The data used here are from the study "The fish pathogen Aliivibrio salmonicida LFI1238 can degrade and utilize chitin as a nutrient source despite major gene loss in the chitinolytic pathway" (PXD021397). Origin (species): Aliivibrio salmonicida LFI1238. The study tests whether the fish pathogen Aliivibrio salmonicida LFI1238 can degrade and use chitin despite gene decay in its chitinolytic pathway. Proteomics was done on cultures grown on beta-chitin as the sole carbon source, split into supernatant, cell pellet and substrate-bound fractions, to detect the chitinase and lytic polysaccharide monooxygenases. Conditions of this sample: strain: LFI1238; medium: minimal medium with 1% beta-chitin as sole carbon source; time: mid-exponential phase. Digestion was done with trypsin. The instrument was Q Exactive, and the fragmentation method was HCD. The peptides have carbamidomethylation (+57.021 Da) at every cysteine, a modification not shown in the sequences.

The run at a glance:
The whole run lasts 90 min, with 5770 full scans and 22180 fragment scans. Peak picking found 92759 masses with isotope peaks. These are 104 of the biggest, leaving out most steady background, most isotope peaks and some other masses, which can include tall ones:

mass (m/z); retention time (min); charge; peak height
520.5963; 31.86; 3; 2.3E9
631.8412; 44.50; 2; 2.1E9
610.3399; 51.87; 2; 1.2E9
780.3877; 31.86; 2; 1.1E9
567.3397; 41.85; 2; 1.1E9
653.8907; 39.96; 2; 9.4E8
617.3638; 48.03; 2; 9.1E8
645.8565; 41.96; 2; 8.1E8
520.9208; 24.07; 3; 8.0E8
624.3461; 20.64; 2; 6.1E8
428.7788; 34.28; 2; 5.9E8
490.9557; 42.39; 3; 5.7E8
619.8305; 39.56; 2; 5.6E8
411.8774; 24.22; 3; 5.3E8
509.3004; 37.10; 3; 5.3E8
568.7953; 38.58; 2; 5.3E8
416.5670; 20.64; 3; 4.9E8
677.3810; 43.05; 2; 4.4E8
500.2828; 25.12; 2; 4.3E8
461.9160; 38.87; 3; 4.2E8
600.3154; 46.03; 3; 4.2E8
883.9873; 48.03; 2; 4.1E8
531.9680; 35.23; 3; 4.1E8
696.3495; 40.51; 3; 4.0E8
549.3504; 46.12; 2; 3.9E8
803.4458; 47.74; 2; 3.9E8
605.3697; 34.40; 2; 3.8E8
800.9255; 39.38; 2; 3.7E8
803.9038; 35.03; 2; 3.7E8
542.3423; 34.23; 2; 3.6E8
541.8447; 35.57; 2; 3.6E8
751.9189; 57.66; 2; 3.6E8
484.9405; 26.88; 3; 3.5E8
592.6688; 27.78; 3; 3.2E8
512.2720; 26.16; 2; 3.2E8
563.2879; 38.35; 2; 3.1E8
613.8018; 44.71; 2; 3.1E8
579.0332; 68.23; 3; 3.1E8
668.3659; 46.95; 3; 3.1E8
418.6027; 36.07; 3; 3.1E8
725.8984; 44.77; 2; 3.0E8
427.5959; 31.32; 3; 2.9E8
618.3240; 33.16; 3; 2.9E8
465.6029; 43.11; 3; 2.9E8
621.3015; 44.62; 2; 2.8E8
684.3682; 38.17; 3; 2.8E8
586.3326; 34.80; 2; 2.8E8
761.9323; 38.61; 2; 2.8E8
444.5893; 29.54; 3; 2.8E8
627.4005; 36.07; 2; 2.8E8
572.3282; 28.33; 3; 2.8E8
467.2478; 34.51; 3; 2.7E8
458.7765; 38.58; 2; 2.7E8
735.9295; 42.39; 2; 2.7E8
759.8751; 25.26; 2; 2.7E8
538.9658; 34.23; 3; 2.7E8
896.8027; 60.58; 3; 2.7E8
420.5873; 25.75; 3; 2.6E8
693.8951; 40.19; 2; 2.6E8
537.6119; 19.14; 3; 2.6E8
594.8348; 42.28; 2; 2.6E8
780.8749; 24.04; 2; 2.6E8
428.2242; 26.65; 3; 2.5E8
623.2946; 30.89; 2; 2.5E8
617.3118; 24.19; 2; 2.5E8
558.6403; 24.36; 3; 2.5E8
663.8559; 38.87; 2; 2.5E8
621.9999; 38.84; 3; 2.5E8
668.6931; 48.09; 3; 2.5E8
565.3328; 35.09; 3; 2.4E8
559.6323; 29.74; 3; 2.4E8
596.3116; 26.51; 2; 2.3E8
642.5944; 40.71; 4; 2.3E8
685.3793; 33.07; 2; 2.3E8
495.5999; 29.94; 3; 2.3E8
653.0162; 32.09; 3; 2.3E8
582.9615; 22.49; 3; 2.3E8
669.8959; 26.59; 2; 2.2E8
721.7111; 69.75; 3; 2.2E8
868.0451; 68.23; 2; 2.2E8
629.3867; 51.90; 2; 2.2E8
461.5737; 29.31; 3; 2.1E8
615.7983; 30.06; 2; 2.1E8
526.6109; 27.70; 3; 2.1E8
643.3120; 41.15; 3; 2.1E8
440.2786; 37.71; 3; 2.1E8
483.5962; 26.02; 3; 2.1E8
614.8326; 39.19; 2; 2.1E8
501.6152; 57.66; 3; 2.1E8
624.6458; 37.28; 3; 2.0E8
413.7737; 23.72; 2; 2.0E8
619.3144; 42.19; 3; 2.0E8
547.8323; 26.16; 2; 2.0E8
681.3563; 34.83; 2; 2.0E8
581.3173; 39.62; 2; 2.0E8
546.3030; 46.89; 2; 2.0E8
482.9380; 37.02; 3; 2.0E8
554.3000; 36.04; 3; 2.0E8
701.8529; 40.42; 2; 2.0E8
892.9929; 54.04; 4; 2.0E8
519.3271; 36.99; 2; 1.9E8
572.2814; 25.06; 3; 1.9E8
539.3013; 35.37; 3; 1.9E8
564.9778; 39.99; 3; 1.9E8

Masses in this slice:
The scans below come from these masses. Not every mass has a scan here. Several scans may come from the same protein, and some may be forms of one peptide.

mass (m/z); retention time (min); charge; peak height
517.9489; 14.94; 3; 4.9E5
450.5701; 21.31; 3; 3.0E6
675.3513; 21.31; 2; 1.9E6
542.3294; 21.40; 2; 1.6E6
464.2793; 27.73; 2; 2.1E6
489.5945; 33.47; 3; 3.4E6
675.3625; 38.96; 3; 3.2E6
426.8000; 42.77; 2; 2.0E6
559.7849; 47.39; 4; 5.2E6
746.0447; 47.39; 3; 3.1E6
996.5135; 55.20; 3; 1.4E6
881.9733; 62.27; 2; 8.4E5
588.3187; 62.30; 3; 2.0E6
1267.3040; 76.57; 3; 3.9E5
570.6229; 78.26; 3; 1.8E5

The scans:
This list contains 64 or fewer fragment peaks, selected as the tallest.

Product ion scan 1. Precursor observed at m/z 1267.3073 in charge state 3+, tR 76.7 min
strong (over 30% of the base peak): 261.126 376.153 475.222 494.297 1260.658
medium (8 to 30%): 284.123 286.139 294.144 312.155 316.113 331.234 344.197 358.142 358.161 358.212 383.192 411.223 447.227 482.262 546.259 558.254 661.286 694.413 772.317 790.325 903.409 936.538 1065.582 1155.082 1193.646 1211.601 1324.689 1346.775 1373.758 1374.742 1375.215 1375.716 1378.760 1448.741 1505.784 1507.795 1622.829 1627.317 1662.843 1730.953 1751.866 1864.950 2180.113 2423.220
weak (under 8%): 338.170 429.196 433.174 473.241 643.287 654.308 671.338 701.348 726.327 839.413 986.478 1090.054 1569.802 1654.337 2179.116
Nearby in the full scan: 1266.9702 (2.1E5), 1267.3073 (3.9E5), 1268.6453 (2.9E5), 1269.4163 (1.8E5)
Putative peptide: no confident match

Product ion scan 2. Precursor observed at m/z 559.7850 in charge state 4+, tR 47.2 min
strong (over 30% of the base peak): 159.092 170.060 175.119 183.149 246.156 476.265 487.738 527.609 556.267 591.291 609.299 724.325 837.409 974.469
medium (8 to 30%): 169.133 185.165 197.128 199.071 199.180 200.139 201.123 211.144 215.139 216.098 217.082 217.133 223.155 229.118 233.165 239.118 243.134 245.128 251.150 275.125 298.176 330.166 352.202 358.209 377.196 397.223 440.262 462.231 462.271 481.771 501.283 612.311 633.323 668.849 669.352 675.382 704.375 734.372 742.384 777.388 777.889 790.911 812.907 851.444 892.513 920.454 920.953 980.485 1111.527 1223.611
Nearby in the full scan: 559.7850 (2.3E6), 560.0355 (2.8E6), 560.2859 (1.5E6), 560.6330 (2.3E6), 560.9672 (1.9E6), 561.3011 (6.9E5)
Putative peptide: WPLSQASELLHHLDFSEAR (confidence 99%)
Fragment annotation:
159.092	imm. W
175.119	y1
183.149	int(PL-CO)
199.071	int(SE-H2O)
201.123	int(LS)
211.144	int(PL)
215.139	int(EL-CO)
216.098	int(SQ)
217.082	int(SE)
223.155	int(LH-CO)
229.118	int(LD)
243.134	int(EL)
246.156	y2
251.150	int(LH)
275.125	int(HH)
298.176	int(PLS)
330.166	int(SEL)
397.223	b3
462.231	y4
487.738	y8^2+
556.267	y9^2+
591.291	y5-H2O
609.299	y5
612.311	b5
669.352	y11^2+
724.325	y6
777.388	y13^2+
777.889	y13^2+ isotope
812.907	y14^2+
837.409	y7
920.454	y16^2+
920.953	y16^2+ isotope
974.469	y8
1111.527	y9
Apparently also in the isolation window: VPFLDKEFIDVAMR [z=3] - b2 197.128, y3 377.196, y4 476.265, y6 704.375, y7 851.444, y8 980.485, y10 1223.611

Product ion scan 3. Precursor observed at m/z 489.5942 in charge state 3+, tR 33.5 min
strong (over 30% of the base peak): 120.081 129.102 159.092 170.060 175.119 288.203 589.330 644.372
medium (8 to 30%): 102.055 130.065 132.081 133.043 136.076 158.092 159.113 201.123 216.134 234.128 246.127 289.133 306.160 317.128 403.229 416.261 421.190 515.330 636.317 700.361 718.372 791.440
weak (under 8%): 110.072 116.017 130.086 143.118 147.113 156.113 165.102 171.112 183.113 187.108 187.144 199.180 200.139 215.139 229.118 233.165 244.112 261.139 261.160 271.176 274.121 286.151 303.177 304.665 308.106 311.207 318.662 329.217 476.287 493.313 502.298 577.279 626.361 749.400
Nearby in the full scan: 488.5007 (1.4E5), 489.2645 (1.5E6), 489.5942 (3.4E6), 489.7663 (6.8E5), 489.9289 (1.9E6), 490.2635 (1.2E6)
Putative peptide: SKLFCIESVDLR (confidence 99%)
Fragment annotation:
102.055	imm. E
120.081	imm. F
133.043	imm. C(cam)
158.092	y1-NH3
159.113	int(SV-CO)
175.119	y1
187.108	int(SV)
201.123	int(DL-CO)
216.134	b2
229.118	int(DL)
233.165	int(LF-CO)
246.127	int(CI-CO)
261.160	int(LF)
271.176	y2-NH3
274.121	int(CI)
288.203	y2
308.106	int(FC)
311.207	b3-H2O
318.662	b5^2+
329.217	b3
403.229	y3
421.190	int(LFC)
476.287	b4
502.298	y4
589.330	y5
636.317	b5
700.361	y6-H2O
718.372	y6
749.400	b6

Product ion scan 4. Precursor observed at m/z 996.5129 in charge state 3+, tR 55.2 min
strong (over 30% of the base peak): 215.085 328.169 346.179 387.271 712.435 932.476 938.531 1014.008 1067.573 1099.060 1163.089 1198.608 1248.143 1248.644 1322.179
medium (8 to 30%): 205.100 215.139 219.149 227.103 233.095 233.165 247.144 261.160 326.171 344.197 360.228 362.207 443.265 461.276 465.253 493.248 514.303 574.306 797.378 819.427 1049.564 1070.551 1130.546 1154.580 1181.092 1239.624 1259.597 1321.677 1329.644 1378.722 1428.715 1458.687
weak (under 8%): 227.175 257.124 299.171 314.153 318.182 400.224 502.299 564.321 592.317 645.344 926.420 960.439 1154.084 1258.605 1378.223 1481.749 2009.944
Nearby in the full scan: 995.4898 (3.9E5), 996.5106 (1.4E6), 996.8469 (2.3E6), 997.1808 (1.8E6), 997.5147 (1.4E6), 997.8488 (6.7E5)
Putative peptide: MTLFVAQGLYPERLEGDEPEPLDIVR (confidence 99%)
Fragment annotation:
205.100	a2
215.085	b2-H2O
215.139	int(TL)
219.149	int(FV-CO)
227.103	int(PE)
233.095	b2
233.165	int(LF-CO)
247.144	int(FV)
257.124	int(AQG)
261.160	int(LF)
299.171	int(VAQ)
318.182	a3
326.171	int(PLD)
328.169	b3-H2O
344.197	int(TLF-H2O)
346.179	b3
360.228	int(LFV)
362.207	int(TLF)
387.271	y3
461.276	int(TLFV)
465.253	a4
493.248	b4
502.299	y4
564.321	a5
574.306	b5-H2O
592.317	b5
645.344	b6-H2O
712.435	y6
819.427	y14^2+
932.476	y16^2+
938.531	y8
1014.008	y17^2+
1049.564	y9-H2O
1067.573	y9
1070.551	y18^2+
1099.060	y19^2+
1154.084	y20-H2O^2+
1154.580	y20-NH3^2+
1163.089	y20^2+
1198.608	y21^2+
1239.624	y11
1248.143	y22^2+
1248.644	y22^2+ isotope
1321.677	y23^2+
1322.179	y23^2+ isotope
1378.223	y24^2+
1378.722	y24^2+ isotope
1481.749	y13

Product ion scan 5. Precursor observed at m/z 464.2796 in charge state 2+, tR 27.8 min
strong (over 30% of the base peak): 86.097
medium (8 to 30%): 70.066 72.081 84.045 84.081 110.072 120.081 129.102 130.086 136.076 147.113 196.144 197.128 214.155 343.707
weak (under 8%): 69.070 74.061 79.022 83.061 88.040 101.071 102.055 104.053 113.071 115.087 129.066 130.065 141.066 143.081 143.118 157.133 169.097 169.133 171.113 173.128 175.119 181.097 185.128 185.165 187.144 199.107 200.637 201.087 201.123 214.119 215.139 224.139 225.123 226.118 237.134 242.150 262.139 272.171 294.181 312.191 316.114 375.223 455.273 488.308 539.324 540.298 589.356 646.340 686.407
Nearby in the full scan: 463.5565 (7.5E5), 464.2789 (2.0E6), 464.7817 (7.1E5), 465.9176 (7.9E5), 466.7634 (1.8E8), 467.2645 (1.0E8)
Putative peptide: QLPTILDK (confidence 99%)
Fragment annotation:
70.066	imm. P
74.061	imm. T
84.045	imm. Q-NH3
84.081	imm. K-NH3
86.097	imm. L/I
88.040	imm. D
101.071	a1
129.102	y1-H2O
130.086	y1-NH3
147.113	y1
171.113	int(PT-CO)
181.097	int(PT-H2O)
187.144	int(TI-CO)
197.128	int(TI-H2O)
199.107	int(PT)
214.155	a2
215.139	int(TI)
224.139	b2-H2O
225.123	b2-NH3
242.150	b2
262.139	y2
294.181	int(LPT-H2O)
312.191	int(LPT)
343.707	y6^2+
375.223	y3
455.273	precursor-H2O^2+
488.308	y4
589.356	y5
686.407	y6

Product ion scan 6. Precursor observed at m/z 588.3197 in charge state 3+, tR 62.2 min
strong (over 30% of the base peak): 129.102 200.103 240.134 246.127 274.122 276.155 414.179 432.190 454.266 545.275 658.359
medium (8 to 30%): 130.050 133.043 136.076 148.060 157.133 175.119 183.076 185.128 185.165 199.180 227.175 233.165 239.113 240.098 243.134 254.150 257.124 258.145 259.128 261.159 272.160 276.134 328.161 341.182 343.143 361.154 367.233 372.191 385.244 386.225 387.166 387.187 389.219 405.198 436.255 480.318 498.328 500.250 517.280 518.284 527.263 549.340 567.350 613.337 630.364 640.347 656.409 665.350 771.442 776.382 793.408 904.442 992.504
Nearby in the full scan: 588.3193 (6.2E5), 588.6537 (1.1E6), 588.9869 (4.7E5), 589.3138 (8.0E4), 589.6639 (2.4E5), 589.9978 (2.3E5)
Putative peptide: CISALLLAQQFLEKE (confidence 99%)
Fragment annotation:
130.050	y1-H2O
133.043	a1
148.060	y1
157.133	int(AL-CO)
185.128	int(AL)
199.180	int(LL-CO)
200.103	int(AQ)
227.175	int(LL)
233.165	int(FL-CO)
243.134	int(LE)
246.127	a2
254.150	int(ISA-H2O)
257.124	int(QQ)
258.145	y2-H2O
259.128	y2-NH3
261.159	int(FL)
272.160	int(ISA)
274.122	b2
276.134	int(QF)
276.155	y2
328.161	int(AQQ)
343.143	b3-H2O
361.154	b3
385.244	int(ISAL)
387.187	y3-H2O
389.219	int(QFL)
405.198	y3
414.179	b4-H2O
432.190	b4
517.280	a5
518.284	y4
527.263	b5-H2O
545.275	b5
630.364	a6
640.347	b6-H2O
658.359	b6
665.350	y5
771.442	b7
776.382	y6-NH3
793.408	y6
904.442	y7-NH3
992.504	y8

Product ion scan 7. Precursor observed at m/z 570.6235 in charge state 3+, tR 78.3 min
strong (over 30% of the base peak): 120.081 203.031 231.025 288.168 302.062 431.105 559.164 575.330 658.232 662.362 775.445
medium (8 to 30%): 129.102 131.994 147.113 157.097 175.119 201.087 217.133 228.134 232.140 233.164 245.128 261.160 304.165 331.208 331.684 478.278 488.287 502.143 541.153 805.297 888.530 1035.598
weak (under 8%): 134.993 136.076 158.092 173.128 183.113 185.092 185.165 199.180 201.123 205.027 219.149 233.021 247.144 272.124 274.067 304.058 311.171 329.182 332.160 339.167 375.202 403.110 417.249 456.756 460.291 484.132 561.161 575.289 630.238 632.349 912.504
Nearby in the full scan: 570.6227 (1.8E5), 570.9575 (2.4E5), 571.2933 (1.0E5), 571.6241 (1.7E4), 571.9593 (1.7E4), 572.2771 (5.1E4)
Putative peptide: unassigned

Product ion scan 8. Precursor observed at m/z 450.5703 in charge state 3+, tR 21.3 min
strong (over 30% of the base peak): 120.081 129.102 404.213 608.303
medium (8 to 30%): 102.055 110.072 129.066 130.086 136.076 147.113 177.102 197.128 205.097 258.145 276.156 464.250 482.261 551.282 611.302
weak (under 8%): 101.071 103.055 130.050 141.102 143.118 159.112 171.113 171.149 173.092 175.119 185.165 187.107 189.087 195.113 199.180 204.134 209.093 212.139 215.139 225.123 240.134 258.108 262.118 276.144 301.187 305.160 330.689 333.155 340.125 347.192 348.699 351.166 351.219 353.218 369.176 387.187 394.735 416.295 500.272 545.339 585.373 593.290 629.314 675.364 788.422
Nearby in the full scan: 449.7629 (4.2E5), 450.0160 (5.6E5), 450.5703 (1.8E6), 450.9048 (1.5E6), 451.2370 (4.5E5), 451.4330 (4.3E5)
Putative peptide: ELKEEIGFGAEK (confidence 99%)
Fragment annotation:
101.071	int(GA-CO)
102.055	a1
120.081	imm. F
129.066	int(GA)
129.102	y1-H2O
130.086	y1-NH3
143.118	int(IG-CO)
147.113	y1
171.113	int(IG)
177.102	int(GF-CO)
205.097	int(GF)
215.139	a2
225.123	b2-H2O
258.108	int(GAE)
258.145	y2-H2O
262.118	int(GFG)
276.144	y5^2+
276.156	y2
333.155	int(GFGA)
347.192	y3
353.218	b3-H2O
387.187	y4-NH3
404.213	y4
482.261	b4-H2O
500.272	b4
551.282	y5
593.290	b11-H2O^2+
608.303	y6
611.302	b5-H2O
629.314	b5

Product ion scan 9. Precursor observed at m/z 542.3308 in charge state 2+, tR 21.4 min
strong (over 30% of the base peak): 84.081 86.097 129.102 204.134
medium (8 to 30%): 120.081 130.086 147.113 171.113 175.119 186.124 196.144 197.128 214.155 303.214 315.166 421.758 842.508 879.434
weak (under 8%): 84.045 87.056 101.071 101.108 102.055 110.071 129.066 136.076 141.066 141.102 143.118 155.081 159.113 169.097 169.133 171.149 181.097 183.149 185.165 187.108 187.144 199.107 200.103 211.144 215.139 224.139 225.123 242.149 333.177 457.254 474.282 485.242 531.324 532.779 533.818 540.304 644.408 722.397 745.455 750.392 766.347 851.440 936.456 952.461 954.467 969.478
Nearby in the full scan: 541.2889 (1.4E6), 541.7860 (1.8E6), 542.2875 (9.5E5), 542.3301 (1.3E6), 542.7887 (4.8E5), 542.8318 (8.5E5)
Compared with scan 5, this peptide measures about 156.10 Da heavier. Shared peaks include scan 5's b2. Moved by the same mass: that scan's y1 to 303.214 (y2 here), y3 to 531.324 (y4 here), y4 to 644.408 (y5 here), y5 to 745.455 (y6 here), y6 to 842.508 (y7 here).
Putative peptide: QLPTILDKR (confidence 99%)
Fragment annotation:
84.045	imm. Q-NH3
84.081	imm. K-NH3
86.097	imm. L/I
101.071	a1
101.108	imm. K
175.119	y1
214.155	a2
224.139	b2-H2O
225.123	b2-NH3
242.149	b2
303.214	y2
421.758	y7^2+
531.324	y4
533.818	precursor-NH3^2+
540.304	int(PTILD)
644.408	y5
745.455	y6
842.508	y7
Apparently also in the isolation window: IGFRFEEGK [z=2] - y1 147.113, b2 171.113, y2 204.134, y3 333.177, b4 474.282, b6 750.392, b7 879.434, b8 936.456, y8 969.478

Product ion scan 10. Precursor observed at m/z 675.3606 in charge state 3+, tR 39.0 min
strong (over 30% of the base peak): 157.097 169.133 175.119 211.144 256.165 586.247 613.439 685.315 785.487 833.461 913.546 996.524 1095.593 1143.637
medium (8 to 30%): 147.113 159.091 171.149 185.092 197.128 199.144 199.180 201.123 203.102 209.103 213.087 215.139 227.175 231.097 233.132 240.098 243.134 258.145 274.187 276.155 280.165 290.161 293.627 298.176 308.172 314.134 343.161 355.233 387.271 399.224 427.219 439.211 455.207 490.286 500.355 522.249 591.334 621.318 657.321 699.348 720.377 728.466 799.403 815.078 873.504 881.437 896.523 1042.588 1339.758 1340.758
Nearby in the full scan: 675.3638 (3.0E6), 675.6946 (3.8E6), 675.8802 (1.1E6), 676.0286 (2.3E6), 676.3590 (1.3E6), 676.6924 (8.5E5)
Putative peptide: HAVMM[Oxidation]VPVTEQGDLLLVR (confidence 65%); else HAVM[Oxidation]MVPVTEQGDLLLVR (confidence 35%)
Same sequence; the site is what is uncertain.
Fragment annotation, assuming the first:
169.133	int(VP-CO)
175.119	y1
197.128	int(VP)
199.180	int(LL-CO)
201.123	int(VT)
203.102	int(TE-CO)
209.103	b2
213.087	int(TE-H2O)
227.175	int(LL)
231.097	int(TE)
274.187	y2
280.165	int(PVT-H2O)
290.161	b3-H2O
293.627	b5^2+
298.176	int(PVT)
308.172	b3
343.161	b6^2+
387.271	y3
399.224	int(GDLL)
427.219	int(PVTE)
439.211	b4
500.355	y4
522.249	b5-CH4SO
586.247	b5
613.439	y5
621.318	b6-CH4SO
657.321	a6
685.315	b6
728.466	y6
785.487	y7
881.437	b8
896.523	y8-NH3
913.546	y8
1042.588	y9
1143.637	y10
1339.758	y12
1340.758	y12 isotope

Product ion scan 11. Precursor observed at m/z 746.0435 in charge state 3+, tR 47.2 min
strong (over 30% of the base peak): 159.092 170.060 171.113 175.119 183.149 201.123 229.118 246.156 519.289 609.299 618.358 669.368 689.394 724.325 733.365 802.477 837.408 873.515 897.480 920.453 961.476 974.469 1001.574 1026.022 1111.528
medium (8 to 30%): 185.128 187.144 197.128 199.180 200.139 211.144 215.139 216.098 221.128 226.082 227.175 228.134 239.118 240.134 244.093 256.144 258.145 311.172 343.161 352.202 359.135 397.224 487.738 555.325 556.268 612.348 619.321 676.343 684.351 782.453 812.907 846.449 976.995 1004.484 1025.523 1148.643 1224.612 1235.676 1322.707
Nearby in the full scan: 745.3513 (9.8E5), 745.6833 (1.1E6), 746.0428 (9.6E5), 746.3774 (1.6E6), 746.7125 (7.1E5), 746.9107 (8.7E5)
The same neutral mass as scan 2, at another charge and at about the same time. The peaks in common include that scan's y6, y7, y8, y8^2+, y9, y9^2+, y14^2+ and y16^2+.
Putative peptide: WPLSQASELLHHLDFSEAR (confidence 99%)
Fragment annotation:
159.092	imm. W
175.119	y1
246.156	y2
256.144	a2
397.224	b3
487.738	y8^2+
556.268	y9^2+
609.299	y5
724.325	y6
812.907	y14^2+
837.408	y7
920.453	y16^2+
974.469	y8
976.995	y17^2+
1025.523	y18^2+
1026.022	y18^2+ isotope
1111.528	y9
1224.612	y10

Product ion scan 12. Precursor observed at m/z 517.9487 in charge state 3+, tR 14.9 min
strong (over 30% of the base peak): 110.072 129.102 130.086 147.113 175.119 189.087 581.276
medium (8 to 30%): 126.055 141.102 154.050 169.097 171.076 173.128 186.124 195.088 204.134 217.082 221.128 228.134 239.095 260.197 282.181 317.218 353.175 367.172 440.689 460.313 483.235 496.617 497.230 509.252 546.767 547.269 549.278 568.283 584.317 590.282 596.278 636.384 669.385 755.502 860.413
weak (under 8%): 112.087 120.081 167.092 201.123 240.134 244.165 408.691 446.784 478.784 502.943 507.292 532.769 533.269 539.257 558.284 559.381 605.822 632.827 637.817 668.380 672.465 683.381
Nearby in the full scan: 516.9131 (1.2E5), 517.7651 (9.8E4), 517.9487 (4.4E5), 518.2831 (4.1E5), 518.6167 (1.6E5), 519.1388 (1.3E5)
Putative peptide: WKETLYSVMPGLK (confidence 60%)
Fragment annotation:
129.102	y1-H2O
130.086	y1-NH3
147.113	y1
260.197	y2
317.218	y3
637.817	b11-H2O^2+
683.381	y12^2+

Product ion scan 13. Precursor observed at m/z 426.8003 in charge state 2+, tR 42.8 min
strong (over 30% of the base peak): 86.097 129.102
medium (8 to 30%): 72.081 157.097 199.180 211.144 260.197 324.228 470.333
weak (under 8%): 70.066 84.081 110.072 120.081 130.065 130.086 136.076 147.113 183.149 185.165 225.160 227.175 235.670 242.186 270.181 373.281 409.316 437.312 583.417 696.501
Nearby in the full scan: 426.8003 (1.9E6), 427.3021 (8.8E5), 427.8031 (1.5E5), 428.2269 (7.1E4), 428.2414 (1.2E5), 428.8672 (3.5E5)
Putative peptide: GVLLPLLK (confidence 99%)
Fragment annotation:
70.066	imm. P
72.081	imm. V
84.081	imm. K-NH3
86.097	imm. L/I
129.102	a2
130.086	y1-NH3
147.113	y1
157.097	b2
183.149	int(LP-CO)
199.180	int(LL-CO)
211.144	int(LP)
227.175	int(LL)
235.670	y4^2+
242.186	a3
260.197	y2
270.181	b3
324.228	int(LLP)
373.281	y3
437.312	int(LLPL)
470.333	y4
583.417	y5
696.501	y6

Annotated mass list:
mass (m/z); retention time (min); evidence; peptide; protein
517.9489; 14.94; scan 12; WKETLYSVMPGLK (uncertain); ITIH4 of Bos taurus, a contaminant, if the peptide is right
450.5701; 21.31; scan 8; ELKEEIGFGAEK; nudE
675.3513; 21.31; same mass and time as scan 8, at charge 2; ELKEEIGFGAEK; nudE
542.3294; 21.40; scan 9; QLPTILDKR; nudE
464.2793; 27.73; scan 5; QLPTILDK; nudE
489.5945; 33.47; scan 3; SKLFCIESVDLR; nudE
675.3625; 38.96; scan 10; HAVMM[Oxidation]VPVTEQGDLLLVR (site uncertain); nudE
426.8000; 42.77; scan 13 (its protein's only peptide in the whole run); GVLLPLLK; aroE (rests on one peptide)
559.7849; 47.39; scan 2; WPLSQASELLHHLDFSEAR; nudE
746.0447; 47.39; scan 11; WPLSQASELLHHLDFSEAR; nudE
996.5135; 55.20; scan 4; MTLFVAQGLYPERLEGDEPEPLDIVR; nudE
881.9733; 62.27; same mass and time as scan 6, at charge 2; CISALLLAQQFLEKE; nudE
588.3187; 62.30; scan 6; CISALLLAQQFLEKE; nudE
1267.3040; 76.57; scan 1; no label; -
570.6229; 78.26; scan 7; no label; -

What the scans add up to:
- Scans 2, 3, 4, 5, 6, 8, 9, 10 and 11: 8 peptides of ADP compounds hydrolase NudE (nudE, B6ENW0). These scans cover residues 5-13, 18-29, 47-64, 95-106 and 124-183 of its 183 residues.